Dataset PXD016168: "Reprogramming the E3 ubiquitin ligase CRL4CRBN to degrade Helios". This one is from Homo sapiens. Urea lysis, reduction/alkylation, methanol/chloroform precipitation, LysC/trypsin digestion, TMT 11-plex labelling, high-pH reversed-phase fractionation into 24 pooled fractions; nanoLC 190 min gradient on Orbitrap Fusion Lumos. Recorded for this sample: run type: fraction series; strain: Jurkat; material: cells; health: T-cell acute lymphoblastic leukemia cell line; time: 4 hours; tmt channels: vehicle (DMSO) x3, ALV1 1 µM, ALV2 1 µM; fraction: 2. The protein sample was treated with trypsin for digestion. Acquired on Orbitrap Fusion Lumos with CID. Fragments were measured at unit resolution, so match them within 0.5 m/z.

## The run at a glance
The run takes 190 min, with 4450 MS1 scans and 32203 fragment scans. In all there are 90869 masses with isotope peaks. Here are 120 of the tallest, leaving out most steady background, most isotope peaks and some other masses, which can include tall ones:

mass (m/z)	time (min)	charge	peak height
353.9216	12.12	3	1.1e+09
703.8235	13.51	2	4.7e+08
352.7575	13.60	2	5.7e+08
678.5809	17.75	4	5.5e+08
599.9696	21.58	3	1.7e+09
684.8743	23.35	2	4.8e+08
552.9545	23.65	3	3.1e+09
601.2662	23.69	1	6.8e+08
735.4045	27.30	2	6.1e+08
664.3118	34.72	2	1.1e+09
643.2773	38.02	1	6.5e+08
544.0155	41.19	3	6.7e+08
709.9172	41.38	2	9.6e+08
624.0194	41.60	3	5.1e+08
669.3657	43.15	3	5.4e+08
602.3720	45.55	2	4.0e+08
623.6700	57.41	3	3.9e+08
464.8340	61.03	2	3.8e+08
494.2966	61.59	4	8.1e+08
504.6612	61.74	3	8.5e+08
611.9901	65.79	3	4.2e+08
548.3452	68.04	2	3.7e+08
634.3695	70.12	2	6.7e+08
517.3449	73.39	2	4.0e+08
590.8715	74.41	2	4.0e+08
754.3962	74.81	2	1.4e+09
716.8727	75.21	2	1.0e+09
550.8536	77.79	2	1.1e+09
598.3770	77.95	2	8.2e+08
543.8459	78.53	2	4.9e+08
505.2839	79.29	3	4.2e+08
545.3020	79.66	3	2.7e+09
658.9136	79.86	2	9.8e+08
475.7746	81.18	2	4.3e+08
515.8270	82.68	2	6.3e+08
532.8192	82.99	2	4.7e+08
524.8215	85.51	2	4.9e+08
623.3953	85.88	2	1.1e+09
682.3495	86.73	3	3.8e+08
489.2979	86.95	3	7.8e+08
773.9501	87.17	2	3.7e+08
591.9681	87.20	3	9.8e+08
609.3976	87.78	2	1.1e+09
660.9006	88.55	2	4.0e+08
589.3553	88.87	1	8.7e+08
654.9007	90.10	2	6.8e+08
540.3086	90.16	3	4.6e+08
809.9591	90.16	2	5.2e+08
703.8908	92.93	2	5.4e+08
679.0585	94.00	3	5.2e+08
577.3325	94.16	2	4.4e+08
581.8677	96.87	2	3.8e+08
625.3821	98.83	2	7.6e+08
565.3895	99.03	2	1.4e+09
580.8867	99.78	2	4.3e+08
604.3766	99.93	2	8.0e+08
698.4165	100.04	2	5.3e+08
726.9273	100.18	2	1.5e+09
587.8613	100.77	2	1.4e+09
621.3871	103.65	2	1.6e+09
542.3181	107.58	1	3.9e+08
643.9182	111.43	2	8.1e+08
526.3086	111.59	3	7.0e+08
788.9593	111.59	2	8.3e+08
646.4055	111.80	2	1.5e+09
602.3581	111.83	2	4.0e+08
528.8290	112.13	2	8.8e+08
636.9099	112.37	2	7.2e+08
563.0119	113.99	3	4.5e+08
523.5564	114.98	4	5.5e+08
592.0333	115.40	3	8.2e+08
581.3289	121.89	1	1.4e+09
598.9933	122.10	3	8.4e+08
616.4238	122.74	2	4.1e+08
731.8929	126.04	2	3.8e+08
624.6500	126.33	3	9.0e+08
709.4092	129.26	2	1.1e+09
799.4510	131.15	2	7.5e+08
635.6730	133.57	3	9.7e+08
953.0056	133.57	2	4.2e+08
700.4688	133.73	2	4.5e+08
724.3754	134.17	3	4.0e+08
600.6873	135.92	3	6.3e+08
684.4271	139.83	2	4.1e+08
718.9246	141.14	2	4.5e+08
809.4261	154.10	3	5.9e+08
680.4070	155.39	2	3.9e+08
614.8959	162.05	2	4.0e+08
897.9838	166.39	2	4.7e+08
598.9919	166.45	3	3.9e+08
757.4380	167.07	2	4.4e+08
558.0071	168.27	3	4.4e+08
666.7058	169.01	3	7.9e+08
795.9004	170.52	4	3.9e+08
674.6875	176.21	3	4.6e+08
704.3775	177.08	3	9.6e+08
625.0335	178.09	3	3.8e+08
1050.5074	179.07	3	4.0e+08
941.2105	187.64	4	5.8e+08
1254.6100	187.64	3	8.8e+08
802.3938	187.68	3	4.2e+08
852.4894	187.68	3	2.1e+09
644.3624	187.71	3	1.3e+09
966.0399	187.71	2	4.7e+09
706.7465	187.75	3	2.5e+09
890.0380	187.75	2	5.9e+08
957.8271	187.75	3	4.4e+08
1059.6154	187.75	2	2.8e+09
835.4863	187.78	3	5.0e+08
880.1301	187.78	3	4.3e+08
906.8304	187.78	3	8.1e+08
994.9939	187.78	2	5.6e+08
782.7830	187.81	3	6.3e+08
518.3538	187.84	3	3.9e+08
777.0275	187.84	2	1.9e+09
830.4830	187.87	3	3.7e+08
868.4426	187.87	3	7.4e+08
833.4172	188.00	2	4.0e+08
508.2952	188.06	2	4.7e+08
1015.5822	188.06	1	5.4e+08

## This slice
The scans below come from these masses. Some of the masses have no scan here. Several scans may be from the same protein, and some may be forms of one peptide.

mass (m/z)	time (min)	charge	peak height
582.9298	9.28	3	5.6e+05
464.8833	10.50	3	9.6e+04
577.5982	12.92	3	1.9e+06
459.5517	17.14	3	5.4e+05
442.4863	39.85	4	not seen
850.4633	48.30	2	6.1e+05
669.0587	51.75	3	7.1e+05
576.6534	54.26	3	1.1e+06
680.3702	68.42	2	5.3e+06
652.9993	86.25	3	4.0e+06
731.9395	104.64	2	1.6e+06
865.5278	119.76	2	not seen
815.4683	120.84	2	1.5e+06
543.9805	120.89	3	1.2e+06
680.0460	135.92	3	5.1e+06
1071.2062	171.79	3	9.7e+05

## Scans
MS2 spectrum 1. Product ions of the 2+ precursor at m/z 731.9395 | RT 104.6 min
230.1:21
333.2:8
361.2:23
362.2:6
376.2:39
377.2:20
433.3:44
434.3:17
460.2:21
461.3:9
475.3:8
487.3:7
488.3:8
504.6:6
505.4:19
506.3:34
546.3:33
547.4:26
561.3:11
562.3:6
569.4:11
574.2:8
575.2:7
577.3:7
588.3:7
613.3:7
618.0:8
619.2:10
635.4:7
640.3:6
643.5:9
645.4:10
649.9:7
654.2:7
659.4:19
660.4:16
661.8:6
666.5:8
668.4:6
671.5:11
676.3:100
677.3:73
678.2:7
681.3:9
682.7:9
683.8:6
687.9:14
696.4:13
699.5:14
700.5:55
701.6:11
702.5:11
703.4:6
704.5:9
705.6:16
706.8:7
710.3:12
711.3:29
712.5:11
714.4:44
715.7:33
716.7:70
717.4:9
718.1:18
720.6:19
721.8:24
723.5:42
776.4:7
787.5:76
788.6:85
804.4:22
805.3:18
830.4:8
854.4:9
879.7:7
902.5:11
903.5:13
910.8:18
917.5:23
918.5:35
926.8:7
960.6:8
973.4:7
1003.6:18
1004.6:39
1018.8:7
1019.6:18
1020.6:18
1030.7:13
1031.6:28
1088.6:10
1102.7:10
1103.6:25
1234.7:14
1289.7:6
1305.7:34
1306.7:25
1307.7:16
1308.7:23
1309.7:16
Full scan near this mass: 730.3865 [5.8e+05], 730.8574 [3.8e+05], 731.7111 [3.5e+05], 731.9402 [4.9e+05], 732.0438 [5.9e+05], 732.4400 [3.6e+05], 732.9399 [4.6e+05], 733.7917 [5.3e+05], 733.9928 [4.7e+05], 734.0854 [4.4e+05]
Ions assigned: 376.2 y1 +K[TMT6plex], 433.3 y2 +G, 546.3 y3 +L, 659.4 y4 +I, 787.5 y6 +GA, 902.5 y7 +D, 1003.6 y8 +T, 1102.7 y9 +V, 361.2 b1 +[TMT6plex]-M, 460.2 b2 +V, 561.3 b3 +T, 676.3 b4 +D, 804.4 b6 +GA, 917.5 b7 +I, 1030.7 b8 +L, 333.2 a1, 776.4 a6, 362.2 b1 iso1, 434.3 y2 iso1
Hits: {"[TMT6plex]-MVTDGAILGK[TMT6plex]": "99%"}

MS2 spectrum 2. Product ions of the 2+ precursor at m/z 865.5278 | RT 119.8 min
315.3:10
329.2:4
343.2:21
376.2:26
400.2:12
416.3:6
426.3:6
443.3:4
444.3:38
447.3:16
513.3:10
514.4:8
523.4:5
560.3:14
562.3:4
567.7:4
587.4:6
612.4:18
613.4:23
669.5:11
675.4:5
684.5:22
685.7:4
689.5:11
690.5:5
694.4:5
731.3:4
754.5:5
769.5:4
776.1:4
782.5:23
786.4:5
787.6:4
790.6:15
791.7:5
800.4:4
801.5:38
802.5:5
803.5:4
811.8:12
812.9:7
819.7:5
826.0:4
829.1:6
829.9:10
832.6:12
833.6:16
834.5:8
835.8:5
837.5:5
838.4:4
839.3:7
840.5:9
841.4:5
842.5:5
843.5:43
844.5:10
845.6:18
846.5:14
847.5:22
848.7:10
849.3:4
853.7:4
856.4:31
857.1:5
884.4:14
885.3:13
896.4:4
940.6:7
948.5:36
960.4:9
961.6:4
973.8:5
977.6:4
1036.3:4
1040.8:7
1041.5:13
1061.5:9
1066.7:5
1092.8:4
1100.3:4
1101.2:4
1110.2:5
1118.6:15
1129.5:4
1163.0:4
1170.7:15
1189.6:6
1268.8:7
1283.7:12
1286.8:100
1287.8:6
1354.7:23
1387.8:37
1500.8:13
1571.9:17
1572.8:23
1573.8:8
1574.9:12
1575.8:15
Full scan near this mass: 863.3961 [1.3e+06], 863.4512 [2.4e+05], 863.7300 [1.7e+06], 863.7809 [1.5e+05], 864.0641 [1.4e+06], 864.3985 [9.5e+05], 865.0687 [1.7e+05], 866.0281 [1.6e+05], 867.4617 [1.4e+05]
Ions assigned: 376.2 y1 +K[TMT6plex], 447.3 y2 +A, 560.3 y3 +I, 689.5 y4 +E, 790.6 y5 +T, 948.5 y7 +SA, 1118.6 y9 +GI, 1189.6 y10 +A, 1286.8 y11 +P, 1387.8 y12 +T, 694.4 y12(2+), 343.2 b1 +[TMT6plex]-L, 444.3 b2 +T, 612.4 b4 +PA, 669.5 b5 +G, 782.5 b6 +I, 940.6 b8 +SA, 1041.5 b9 +T, 1170.7 b10 +E, 1283.7 b11 +I, 1354.7 b12 +A, 843.5 y6-H2O, 1268.8 y11-H2O, 426.3 b2-H2O, 523.4 b3-H2O, 315.3 a1, 416.3 a2, 513.3 a3, 754.5 a6, 856.4 p-H2O(2+), 690.5 y4 iso1, 791.7 y5 iso1, 1287.8 y11 iso1
Hits: {"[TMT6plex]-LTPAGISATEIAK[TMT6plex]": "99%"}

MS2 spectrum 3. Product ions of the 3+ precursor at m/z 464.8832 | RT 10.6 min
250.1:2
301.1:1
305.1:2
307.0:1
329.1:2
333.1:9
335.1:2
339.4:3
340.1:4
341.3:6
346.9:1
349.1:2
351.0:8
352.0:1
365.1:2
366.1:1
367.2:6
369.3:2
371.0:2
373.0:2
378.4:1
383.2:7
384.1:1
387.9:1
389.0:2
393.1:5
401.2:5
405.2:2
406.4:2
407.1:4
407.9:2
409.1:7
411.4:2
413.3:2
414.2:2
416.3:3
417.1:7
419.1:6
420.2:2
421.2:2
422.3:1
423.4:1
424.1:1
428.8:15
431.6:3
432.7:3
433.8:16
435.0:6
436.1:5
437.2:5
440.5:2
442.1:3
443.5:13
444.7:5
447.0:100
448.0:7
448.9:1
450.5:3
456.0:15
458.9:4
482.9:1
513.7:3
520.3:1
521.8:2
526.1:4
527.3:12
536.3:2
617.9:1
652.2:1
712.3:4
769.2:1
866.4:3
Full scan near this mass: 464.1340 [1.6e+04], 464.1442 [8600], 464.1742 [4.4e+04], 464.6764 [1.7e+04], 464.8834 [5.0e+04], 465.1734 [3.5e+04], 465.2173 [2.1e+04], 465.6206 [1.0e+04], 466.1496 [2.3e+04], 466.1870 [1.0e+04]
Ions assigned: 526.1 y4, 712.3 y6 +GE, 866.4 y8 +PG, 433.8 y8(2+), 513.7 y9(2+) +C[Carbamidomethyl], 367.2 b1 +[TMT6plex]-H, 527.3 b2 +C[Carbamidomethyl]
Hits: {"[TMT6plex]-HC[Carbamidomethyl]PGGEGM[Oxidation]FR": "90%"}

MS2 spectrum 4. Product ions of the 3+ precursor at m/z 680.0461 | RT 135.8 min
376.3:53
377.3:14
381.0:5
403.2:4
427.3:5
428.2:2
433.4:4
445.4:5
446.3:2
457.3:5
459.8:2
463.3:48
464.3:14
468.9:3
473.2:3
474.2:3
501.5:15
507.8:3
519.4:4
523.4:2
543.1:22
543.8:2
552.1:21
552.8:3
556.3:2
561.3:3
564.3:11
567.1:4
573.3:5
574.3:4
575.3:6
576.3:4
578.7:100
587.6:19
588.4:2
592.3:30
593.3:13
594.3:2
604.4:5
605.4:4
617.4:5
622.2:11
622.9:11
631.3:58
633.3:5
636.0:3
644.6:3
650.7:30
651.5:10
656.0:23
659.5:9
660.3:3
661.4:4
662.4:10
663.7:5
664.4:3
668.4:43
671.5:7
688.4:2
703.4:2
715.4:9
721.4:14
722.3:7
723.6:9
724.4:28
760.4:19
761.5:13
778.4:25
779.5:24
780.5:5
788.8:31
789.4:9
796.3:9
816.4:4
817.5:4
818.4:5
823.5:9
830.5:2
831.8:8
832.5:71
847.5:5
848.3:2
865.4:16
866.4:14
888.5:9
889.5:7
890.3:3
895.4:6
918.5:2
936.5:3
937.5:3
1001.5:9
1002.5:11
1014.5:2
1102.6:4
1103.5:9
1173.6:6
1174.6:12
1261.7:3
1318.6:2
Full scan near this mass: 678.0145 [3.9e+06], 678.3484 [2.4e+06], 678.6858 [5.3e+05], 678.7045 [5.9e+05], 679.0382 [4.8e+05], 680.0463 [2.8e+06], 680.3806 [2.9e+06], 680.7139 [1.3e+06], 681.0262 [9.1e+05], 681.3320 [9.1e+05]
Ions assigned: 376.3 y1 +K[TMT6plex], 463.3 y2 +S, 592.3 y3 +E, 721.4 y4 +E, 778.4 y5 +G, 865.4 y6 +S, 936.5 y7 +A, 519.4 y8(2+) +T, 457.3 b2 +[TMT6plex]-NI, 604.4 b3 +F, 661.4 b4 +G, 760.4 b5 +V, 888.5 b6 +Q, 1001.5 b7 +L, 501.5 b7(2+), 1102.6 b8 +T, 552.1 b8(2+), 1173.6 b9 +A, 587.6 b9(2+), 631.3 b10(2+) +S, 659.5 b11(2+) +G, 788.8 b13(2+) +EE, 703.4 y4-H2O, 847.5 y6-H2O, 377.3 y1 iso1, 464.3 y2 iso1, 593.3 y3 iso1, 722.3 y4 iso1, 848.3 y6-H2O iso1
Hits: {"[TMT6plex]-NIFGVQLTASGEESK[TMT6plex]": "99%"}

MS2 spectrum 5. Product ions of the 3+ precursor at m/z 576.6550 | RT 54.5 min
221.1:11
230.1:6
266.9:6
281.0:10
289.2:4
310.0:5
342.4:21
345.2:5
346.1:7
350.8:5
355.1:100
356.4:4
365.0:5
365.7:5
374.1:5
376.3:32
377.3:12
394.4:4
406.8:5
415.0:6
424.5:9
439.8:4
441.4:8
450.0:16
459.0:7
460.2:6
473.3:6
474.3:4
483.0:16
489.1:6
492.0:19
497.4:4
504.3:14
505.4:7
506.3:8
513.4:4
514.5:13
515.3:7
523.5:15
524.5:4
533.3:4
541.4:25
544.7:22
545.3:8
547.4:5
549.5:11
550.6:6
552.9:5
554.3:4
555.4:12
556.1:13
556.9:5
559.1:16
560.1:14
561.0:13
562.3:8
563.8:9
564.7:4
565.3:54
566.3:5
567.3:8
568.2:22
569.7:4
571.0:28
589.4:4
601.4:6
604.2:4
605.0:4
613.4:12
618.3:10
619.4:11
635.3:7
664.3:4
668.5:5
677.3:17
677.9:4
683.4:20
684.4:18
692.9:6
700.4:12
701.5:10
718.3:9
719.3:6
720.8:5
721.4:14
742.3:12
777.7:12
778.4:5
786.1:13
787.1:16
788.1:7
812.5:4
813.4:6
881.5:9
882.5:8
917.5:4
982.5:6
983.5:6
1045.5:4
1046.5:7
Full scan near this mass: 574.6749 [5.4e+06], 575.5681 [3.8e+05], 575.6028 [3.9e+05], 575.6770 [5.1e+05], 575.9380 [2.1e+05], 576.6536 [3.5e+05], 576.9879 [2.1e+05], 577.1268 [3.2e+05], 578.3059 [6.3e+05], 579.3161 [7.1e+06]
Ions assigned: 345.2 y3 +VAR, 473.3 y4 +Q, 342.4 y6(2+) +PL, 812.5 y7 +Q[Deamidated], 406.8 y7(2+), 700.4 b4, 1045.5 b7 +SEQ[Deamidated], 523.5 b7(2+), 742.3 b11(2+), 777.7 b12(2+) +A, 555.4 b3-NH3, 450.0 b6-H2O(2+), 619.4 b9-H2O(2+), 514.5 b7-H2O(2+) or y9(2+), 683.4 y6 or b4-NH3
Hits: {"[TMT6plex]-QTLQSEQ[Deamidated]PLQVAR": "75%", "[TMT6plex]-M[Oxidation]LVEYTQNQK[TMT6plex]": "5%"}

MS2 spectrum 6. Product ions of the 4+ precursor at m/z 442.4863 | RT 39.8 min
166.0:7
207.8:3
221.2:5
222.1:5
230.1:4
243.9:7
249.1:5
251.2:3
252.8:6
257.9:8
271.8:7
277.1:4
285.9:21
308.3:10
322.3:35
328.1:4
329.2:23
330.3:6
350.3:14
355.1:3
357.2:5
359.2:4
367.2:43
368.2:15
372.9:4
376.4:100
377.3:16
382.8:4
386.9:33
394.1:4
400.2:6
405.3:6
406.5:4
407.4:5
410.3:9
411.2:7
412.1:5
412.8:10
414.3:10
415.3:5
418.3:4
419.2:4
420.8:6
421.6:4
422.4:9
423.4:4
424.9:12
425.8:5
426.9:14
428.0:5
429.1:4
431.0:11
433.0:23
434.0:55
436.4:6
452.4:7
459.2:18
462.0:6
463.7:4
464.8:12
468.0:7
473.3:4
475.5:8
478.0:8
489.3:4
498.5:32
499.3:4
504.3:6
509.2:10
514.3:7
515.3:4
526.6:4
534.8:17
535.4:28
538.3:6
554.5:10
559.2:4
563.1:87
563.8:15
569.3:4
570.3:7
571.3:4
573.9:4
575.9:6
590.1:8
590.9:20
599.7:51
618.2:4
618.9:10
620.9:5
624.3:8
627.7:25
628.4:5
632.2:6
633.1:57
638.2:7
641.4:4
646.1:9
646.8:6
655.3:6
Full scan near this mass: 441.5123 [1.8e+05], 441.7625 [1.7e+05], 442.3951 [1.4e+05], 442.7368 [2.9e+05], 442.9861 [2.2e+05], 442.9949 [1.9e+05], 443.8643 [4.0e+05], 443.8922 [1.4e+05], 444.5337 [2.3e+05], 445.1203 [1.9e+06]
Ions assigned: 376.4 y6(2+), 433.0 y7(2+) +I, 498.5 y8(2+) +M, 563.1 y9(2+) +E, 627.7 y10(2+) +E, 367.2 b1 +[TMT6plex]-H, 514.3 b2 +F, 257.9 b2(2+), 322.3 b3(2+) +E, 386.9 b4(2+) +E, 410.3 y3-H2O, 368.2 b1 iso1
Hits: {"[TMT6plex]-HFEEMIPPERPR": "95%"}

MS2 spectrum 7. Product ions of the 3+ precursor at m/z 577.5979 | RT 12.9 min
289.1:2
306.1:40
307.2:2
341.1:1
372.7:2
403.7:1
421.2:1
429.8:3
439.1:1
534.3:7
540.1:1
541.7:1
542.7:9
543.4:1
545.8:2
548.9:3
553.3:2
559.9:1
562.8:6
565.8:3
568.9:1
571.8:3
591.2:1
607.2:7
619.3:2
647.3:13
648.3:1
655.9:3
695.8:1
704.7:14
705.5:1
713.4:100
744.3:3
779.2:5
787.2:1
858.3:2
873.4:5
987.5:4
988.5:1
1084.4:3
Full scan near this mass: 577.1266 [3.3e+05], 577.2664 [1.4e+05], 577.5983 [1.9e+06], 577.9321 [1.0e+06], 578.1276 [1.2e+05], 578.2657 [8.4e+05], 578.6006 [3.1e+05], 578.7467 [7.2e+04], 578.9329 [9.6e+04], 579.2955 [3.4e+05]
Ions assigned: 306.1 y2 +MR, 607.2 y5 +GED, 858.3 y7 +NH, 429.8 y7(2+), 1084.4 y9 +PE, 542.7 y9(2+), 534.3 b3 +[TMT6plex]-SGC[Carbamidomethyl], 647.3 b4 +I, 873.4 b6 +PE, 562.8 b8(2+) +NH, 655.9 b10(2+) +GE, 713.4 b11(2+) +D, 704.7 b11-H2O(2+) or b11-NH3(2+), 571.8 p-H2O(3+), 648.3 b4 iso1
Hits: {"[TMT6plex]-SGC[Carbamidomethyl]IPENHGEDMR": "99%"}

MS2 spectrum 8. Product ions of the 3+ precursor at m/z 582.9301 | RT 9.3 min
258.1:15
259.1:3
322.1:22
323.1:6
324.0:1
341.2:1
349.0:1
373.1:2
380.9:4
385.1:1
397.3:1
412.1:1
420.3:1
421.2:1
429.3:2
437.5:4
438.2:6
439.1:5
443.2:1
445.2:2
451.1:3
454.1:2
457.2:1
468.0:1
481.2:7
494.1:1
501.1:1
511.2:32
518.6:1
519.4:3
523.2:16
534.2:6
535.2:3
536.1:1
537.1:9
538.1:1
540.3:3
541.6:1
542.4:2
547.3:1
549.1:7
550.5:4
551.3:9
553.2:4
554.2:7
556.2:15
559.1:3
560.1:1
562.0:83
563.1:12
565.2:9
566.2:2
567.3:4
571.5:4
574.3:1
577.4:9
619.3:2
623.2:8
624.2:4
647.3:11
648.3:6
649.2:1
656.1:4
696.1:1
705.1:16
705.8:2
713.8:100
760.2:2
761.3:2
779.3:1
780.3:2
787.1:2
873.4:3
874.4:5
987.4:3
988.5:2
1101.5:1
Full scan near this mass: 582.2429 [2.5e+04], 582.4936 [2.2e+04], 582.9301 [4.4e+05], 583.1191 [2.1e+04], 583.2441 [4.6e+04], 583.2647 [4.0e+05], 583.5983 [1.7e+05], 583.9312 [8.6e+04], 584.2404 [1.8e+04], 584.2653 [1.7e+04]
Relative to scan 7, the neutral mass is about 16.00 Da heavier. Shared peaks include that scan's b3, b4, b6 and b11(2+). Shifted by that mass: that scan's y2 to 322.1, y5 to 623.2, y7 to 874.4.
Ions assigned: 322.1 y2 +M[Oxidation]R, 623.2 y5 +GED, 380.9 y6(2+) +H, 874.4 y7 +N, 534.2 b3 +[TMT6plex]-SGC[Carbamidomethyl], 647.3 b4 +I, 873.4 b6 +PE, 987.4 b7 +N, 713.8 b11(2+), 535.2 b3 iso1, 624.2 y5 iso1, 648.3 b4 iso1
Hits: {"[TMT6plex]-SGC[Carbamidomethyl]IPENHGEDM[Oxidation]R": "99%"}

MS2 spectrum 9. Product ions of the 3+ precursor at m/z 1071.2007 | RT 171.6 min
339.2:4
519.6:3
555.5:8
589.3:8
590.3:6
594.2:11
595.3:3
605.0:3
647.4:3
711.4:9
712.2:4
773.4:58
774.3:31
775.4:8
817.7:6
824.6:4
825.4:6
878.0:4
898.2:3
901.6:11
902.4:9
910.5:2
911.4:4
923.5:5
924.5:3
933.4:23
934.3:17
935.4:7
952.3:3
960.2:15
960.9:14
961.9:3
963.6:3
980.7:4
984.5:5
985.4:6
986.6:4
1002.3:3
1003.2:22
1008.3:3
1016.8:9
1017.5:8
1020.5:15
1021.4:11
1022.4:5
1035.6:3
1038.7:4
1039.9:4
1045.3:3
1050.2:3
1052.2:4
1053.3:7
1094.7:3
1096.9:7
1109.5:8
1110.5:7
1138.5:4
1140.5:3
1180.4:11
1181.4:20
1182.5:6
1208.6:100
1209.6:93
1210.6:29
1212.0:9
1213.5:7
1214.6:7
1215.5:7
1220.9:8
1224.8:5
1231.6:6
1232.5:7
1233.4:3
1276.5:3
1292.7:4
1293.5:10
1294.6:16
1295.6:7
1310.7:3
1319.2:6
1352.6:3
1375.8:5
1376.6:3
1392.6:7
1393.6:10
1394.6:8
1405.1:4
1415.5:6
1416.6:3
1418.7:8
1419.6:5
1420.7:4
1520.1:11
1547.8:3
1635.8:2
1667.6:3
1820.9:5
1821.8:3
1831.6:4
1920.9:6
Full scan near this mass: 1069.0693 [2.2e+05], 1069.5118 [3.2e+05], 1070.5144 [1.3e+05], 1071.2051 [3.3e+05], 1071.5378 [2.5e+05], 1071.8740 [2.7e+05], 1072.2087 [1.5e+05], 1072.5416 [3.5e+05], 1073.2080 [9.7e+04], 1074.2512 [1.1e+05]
Ions assigned: 589.3 y5, 773.4 y7 +PS, 933.4 y8 +C[Carbamidomethyl], 1180.4 y10 +C[Carbamidomethyl]S, 1293.5 y11 +L, 1392.6 y12 +V, 1052.2 y19(2+), 647.4 b4, 923.5 b6 +LY, 1109.5 b8 +DA, 555.5 b8(2+), 1208.6 b9 +V, 1418.7 b11 +PI, 910.5 b15(2+), 960.2 b16(2+) +V, 1016.8 b17(2+) +L, 901.6 b15-H2O(2+), 1020.5 y9 or b7-H2O, 774.3 y7 iso1, 924.5 b6 iso1, 934.3 y8 iso1, 1209.6 b9 iso1, 1419.6 b11 iso1
Hits: {"[TMT6plex]-TTSQLYDAVPIQSSVVLC[Carbamidomethyl]SC[Carbamidomethyl]PSPSMVR": "99%"}

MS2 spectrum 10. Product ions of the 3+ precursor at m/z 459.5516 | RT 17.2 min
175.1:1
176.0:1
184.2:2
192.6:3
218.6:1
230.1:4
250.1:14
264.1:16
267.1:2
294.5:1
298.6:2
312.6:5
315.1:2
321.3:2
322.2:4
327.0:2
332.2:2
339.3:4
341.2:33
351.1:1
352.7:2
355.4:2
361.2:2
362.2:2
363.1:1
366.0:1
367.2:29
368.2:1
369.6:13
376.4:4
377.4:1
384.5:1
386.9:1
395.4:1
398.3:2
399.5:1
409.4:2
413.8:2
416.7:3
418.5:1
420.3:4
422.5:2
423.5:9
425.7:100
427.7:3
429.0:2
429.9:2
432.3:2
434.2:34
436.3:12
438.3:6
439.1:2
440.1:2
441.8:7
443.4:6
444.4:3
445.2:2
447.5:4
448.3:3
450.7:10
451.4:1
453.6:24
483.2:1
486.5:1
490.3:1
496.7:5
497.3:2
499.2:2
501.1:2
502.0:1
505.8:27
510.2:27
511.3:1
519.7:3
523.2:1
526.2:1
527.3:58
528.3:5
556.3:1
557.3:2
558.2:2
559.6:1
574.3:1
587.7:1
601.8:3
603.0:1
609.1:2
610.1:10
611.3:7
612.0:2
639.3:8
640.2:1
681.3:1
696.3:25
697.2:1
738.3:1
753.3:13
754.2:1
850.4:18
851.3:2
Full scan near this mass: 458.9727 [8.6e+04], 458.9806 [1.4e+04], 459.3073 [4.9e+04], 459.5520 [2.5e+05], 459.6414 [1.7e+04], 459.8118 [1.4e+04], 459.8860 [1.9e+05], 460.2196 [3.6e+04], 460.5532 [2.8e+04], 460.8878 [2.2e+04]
Compared with scan 3, the neutral mass is about 15.99 Da lighter. Shared peaks include that scan's b1 and b2. Shifted by that mass, divided by the ion's charge: scan 3's y4 to 510.2, y6 to 696.3, y8 to 850.4, y8(2+) to 425.7, y9(2+) to 505.8.
Ions assigned: 322.2 y2 +FR, 510.2 y4 +GM, 639.3 y5 +E, 696.3 y6 +G, 753.3 y7 +G, 850.4 y8 +P, 425.7 y8(2+), 505.8 y9(2+) +C[Carbamidomethyl], 367.2 b1 +[TMT6plex]-H, 527.3 b2 +C[Carbamidomethyl], 264.1 b2(2+), 341.2 b4(2+) +PG, 369.6 b5(2+) +G, 434.2 b6(2+) +E, 601.8 b9(2+) +GMF, 339.3 a1, 499.2 a2, 368.2 b1 iso1, 511.3 y4 iso1, 640.2 y5 iso1, 697.2 y6 iso1, 754.2 y7 iso1, 851.3 y8 iso1
Hits: {"[TMT6plex]-HC[Carbamidomethyl]PGGEGMFR": "99%"}

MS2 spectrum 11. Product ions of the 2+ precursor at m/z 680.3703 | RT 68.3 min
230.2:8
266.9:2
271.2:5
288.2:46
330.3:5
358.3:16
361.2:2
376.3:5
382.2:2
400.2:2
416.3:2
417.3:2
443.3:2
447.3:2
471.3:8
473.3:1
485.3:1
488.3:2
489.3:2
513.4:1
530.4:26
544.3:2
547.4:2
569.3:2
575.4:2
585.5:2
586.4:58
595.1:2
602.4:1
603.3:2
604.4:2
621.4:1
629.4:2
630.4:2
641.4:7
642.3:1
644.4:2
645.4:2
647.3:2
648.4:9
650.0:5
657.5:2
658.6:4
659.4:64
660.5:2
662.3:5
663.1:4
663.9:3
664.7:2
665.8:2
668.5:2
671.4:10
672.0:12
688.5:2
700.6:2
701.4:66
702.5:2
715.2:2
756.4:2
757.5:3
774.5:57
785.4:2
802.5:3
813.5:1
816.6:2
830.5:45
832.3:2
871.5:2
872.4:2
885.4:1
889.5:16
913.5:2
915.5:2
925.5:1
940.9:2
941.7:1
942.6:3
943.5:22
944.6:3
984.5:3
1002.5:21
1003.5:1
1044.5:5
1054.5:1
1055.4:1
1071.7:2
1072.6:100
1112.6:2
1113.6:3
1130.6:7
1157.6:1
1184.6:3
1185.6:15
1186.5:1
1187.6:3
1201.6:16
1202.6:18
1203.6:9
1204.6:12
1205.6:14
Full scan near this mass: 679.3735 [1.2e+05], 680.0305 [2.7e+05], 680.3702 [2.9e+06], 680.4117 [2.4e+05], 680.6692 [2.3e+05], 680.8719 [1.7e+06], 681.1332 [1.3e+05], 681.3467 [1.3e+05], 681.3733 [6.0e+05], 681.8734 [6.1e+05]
Ions assigned: 288.2 y2 +LR, 530.4 y4 +IE, 659.4 y5 +E, 774.5 y6 +D, 889.5 y7 +D, 1002.5 y8 +L, 358.3 b1 +[TMT6plex]-Q, 471.3 b2 +L, 586.4 b3 +D, 701.4 b4 +D, 830.5 b5 +E, 943.5 b6 +I, 1072.6 b7 +E, 1185.6 b8 +L, 271.2 y2-NH3, 641.4 y5-H2O, 757.5 y6-NH3, 984.5 y8-H2O, 443.3 a2, 802.5 a5, 671.4 p-H2O(2+), 642.3 y5-H2O iso1, 660.5 y5 iso1, 702.5 b4 iso1, 944.6 b6 iso1, 1003.5 y8 iso1, 1186.5 b8 iso1
Hits: {"[TMT6plex]-QLDDEIELR": "99%"}

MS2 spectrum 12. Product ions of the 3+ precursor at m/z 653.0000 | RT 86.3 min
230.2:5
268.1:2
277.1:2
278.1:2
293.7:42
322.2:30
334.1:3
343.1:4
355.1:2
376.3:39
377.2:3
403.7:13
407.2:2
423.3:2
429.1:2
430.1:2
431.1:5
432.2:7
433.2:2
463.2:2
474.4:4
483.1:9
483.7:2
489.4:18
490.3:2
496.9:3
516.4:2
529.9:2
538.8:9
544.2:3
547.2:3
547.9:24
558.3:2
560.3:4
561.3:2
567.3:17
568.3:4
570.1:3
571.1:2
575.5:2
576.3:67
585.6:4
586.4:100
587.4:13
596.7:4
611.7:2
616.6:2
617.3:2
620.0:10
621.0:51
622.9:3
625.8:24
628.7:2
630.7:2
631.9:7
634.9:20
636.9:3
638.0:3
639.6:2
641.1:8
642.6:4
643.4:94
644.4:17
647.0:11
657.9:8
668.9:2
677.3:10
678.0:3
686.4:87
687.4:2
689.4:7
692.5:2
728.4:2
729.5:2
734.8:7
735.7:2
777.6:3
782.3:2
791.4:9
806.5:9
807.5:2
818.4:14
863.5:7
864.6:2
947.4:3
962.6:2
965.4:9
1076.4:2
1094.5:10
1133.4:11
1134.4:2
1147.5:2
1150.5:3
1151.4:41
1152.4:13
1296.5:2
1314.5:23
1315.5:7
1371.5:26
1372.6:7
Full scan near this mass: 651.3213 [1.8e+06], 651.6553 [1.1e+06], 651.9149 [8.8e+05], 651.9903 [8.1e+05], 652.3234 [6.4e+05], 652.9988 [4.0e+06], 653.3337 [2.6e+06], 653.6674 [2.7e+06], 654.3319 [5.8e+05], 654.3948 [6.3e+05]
Ions assigned: 376.3 y1 +K[TMT6plex], 489.4 y2 +L, 586.4 y3 +P, 293.7 y3(2+), 643.4 y4 +G, 322.2 y4(2+), 806.5 y5 +Y, 403.7 y5(2+), 863.5 y6 +G, 432.2 y6(2+), 496.9 y7(2+) +E, 634.9 y9(2+) +EM[Oxidation], 560.3 b3 +[TMT6plex]-LGC[Carbamidomethyl], 689.4 b4 +E, 818.4 b5 +E, 965.4 b6 +M[Oxidation], 483.1 b6(2+), 1094.5 b7 +E, 547.9 b7(2+), 1151.4 b8 +G, 576.3 b8(2+), 1314.5 b9 +Y, 657.9 b9(2+), 1371.5 b10 +G, 686.4 b10(2+), 734.8 b11(2+) +P, 791.4 b12(2+) +L, 625.8 y9-H2O(2+), 947.4 b6-H2O, 538.8 b7-H2O(2+), 1133.4 b8-H2O, 567.3 b8-H2O(2+), 677.3 b10-H2O(2+), 647.0 p-H2O(3+), 377.2 y1 iso1, 490.3 y2 iso1, 587.4 y3 iso1, 644.4 y4 iso1, 807.5 y5 iso1, 864.6 y6 iso1, 1134.4 b8-H2O iso1, 1152.4 b8 iso1, 1315.5 b9 iso1, 1372.6 b10 iso1
Hits: {"[TMT6plex]-LGC[Carbamidomethyl]EEM[Oxidation]EGYGPLK[TMT6plex]": "99%"}

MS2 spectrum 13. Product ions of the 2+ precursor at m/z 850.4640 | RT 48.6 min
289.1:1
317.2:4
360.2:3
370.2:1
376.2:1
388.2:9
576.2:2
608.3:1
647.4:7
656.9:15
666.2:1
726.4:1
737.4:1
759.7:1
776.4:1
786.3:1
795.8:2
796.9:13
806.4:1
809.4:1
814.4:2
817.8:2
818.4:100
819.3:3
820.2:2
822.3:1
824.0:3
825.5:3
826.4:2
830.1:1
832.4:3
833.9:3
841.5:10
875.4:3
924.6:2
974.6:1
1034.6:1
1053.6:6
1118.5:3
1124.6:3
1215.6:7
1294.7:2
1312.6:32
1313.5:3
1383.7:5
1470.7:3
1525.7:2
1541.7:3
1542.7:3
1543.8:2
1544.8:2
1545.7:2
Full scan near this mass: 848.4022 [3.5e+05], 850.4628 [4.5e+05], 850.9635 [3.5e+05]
Ions assigned: 647.4 y6, 875.4 y8 +VE, 1118.5 y11 +GSV, 1215.6 y12 +P, 1312.6 y13 +P, 656.9 y13(2+), 1383.7 y14 +A, 317.2 b1 +[TMT6plex]-S, 388.2 b2 +A, 726.4 b6, 825.5 b7 +V, 924.6 b8 +V, 1053.6 b9 +E, 1124.6 b10 +A, 1294.7 y13-H2O, 370.2 b2-H2O, 289.1 a1, 360.2 a2, 841.5 p-H2O(2+), 1313.5 y13 iso1
Hits: {"[TMT6plex]-SAPPGSVVEASSNLR": "99%"}

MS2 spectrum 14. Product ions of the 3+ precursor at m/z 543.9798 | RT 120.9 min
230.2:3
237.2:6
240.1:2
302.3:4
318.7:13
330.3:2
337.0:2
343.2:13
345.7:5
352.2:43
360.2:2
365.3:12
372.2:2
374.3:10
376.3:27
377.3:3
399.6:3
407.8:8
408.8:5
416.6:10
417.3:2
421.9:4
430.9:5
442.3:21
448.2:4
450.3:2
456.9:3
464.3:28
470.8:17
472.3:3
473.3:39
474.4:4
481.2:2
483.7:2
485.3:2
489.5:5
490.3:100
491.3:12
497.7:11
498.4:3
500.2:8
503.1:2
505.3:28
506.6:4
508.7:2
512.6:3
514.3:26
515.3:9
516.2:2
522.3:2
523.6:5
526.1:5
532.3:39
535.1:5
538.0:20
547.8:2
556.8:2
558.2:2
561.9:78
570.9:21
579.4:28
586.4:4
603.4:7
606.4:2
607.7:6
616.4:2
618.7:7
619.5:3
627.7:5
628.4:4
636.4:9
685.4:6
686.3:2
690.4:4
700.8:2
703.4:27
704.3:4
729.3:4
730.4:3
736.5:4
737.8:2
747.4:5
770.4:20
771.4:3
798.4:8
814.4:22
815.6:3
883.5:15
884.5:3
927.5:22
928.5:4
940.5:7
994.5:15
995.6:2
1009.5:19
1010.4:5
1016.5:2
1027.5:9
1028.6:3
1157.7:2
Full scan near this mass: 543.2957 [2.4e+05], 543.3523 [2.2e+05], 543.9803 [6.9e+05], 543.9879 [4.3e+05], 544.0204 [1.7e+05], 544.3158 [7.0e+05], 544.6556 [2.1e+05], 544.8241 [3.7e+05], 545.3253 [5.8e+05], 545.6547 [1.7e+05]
Ions assigned: 376.3 y1 +K[TMT6plex], 490.3 y2 +N, 603.4 y3 +L, 690.4 y4 +S, 747.4 y5 +G, 374.3 y5(2+), 430.9 y6(2+) +I, 636.4 y9(2+) +FTY, 770.4 b4, 883.5 b5 +I, 442.3 b5(2+), 940.5 b6 +G, 470.8 b6(2+), 1027.5 b7 +S, 514.3 b7(2+), 570.9 b8(2+) +L, 472.3 y2-H2O, 473.3 y2-NH3, 586.4 y3-NH3, 365.3 y5-H2O(2+), 1009.5 b7-H2O, 505.3 b7-H2O(2+), 561.9 b8-H2O(2+), 579.4 a3, 538.0 p-H2O(3+), 377.3 y1 iso1, 474.4 y2-NH3 iso1, 491.3 y2 iso1, 771.4 b4 iso1, 884.5 b5 iso1, 1010.4 b7-H2O iso1, 1028.6 b7 iso1
Hits: {"[TMT6plex]-EFTYIGSLNK[TMT6plex]": "99%"}

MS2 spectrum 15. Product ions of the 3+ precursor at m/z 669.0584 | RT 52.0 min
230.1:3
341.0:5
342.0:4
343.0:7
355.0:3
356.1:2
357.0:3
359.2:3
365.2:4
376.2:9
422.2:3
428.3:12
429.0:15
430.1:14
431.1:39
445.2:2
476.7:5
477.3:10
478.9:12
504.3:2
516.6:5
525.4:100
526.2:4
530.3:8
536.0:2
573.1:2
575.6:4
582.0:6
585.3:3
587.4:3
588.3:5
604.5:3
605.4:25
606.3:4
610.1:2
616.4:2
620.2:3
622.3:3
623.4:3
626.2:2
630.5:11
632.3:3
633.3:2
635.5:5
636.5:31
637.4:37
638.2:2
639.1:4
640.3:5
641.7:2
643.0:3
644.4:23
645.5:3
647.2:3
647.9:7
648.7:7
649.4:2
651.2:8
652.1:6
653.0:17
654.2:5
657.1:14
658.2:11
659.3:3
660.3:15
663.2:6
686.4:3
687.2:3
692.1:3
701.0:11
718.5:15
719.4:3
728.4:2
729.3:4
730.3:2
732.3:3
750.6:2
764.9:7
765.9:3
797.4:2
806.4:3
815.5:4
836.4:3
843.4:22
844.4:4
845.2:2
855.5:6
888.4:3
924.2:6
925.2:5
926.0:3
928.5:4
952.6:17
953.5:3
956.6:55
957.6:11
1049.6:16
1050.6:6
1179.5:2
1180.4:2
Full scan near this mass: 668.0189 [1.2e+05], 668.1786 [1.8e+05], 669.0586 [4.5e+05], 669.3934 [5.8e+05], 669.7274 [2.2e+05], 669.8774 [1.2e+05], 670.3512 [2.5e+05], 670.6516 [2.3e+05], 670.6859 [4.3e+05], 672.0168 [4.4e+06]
Ions assigned: 376.2 y1 +K[TMT6plex], 477.3 y2 +T, 605.4 y3 +Q, 718.5 y4 +I, 855.5 y5 +H, 428.3 y5(2+), 952.6 y6 +P, 1049.6 y7 +P, 525.4 y7(2+), 431.1 b2 +[TMT6plex]-SN, 530.3 b3 +V, 843.4 b6 +QAN, 956.6 b7 +L, 478.9 b7(2+), 644.4 b10(2+) +PPH, 701.0 b11(2+) +I, 764.9 b12(2+) +Q, 587.4 y3-H2O, 588.3 y3-NH3, 606.3 y3 iso1, 719.4 y4 iso1, 844.4 b6 iso1, 953.5 y6 iso1, 957.6 b7 iso1, 1050.6 y7 iso1
Hits: {"[TMT6plex]-SNVQANLPPHIQTK[TMT6plex]": "99%"}

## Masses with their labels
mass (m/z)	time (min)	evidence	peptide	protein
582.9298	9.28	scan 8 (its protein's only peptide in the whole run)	[TMT6plex]-SGC[Carbamidomethyl]IPENHGEDM[Oxidation]R	PUS1 (rests on one peptide)
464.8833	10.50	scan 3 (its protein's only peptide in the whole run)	[TMT6plex]-HC[Carbamidomethyl]PGGEGM[Oxidation]FR	WDR74 (rests on one peptide)
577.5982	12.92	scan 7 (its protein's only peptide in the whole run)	[TMT6plex]-SGC[Carbamidomethyl]IPENHGEDMR	PUS1 (rests on one peptide)
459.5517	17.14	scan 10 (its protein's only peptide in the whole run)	[TMT6plex]-HC[Carbamidomethyl]PGGEGMFR	WDR74 (rests on one peptide)
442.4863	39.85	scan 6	[TMT6plex]-HFEEMIPPERPR	CSPP1
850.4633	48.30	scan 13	[TMT6plex]-SAPPGSVVEASSNLR	KMT2C
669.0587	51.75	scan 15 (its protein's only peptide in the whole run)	[TMT6plex]-SNVQANLPPHIQTK[TMT6plex]	METTL21A (rests on one peptide)
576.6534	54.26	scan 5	[TMT6plex]-QTLQSEQ[Deamidated]PLQVAR (uncertain)	PSMC2, if the peptide is right
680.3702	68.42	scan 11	[TMT6plex]-QLDDEIELR	CSPP1
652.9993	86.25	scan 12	[TMT6plex]-LGC[Carbamidomethyl]EEM[Oxidation]EGYGPLK[TMT6plex]	PDPK1 (or a close relative)
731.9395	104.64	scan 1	[TMT6plex]-MVTDGAILGK[TMT6plex]	KMT2C
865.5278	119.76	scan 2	[TMT6plex]-LTPAGISATEIAK[TMT6plex]	PRDM2
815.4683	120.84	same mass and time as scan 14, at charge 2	[TMT6plex]-EFTYIGSLNK[TMT6plex]	PRDM2
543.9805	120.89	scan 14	[TMT6plex]-EFTYIGSLNK[TMT6plex]	PRDM2
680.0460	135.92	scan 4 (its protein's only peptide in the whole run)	[TMT6plex]-NIFGVQLTASGEESK[TMT6plex]	DOP1B (rests on one peptide)
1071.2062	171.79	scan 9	[TMT6plex]-TTSQLYDAVPIQSSVVLC[Carbamidomethyl]SC[Carbamidomethyl]PSPSMVR	PDPK1

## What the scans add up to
- Scans 1 and 13: 2 peptides of Histone-lysine N-methyltransferase 2C (KMT2C, Q8NEZ4). These scans cover residues 1499-1508 and 2575-2589 of its 4911 residues.
- Scans 2 and 14: 2 peptides of PR domain zinc finger protein 2 (PRDM2, Q13029). These scans cover residues 701-713 and 1463-1472 of its 1718 residues.
- Scans 6 and 11: 2 peptides of Centrosome and spindle pole-associated protein 1 (CSPP1, Q1MSJ5). These scans cover residues 263-271 and 472-483 of its 1256 residues.
- Scans 9 and 12: 2 peptides of 3-phosphoinositide-dependent protein kinase 1 (PDPK1, O15530). These scans cover residues 4-30 and 325-337 of its 556 residues. 1 of the peptides could also come from a close relative.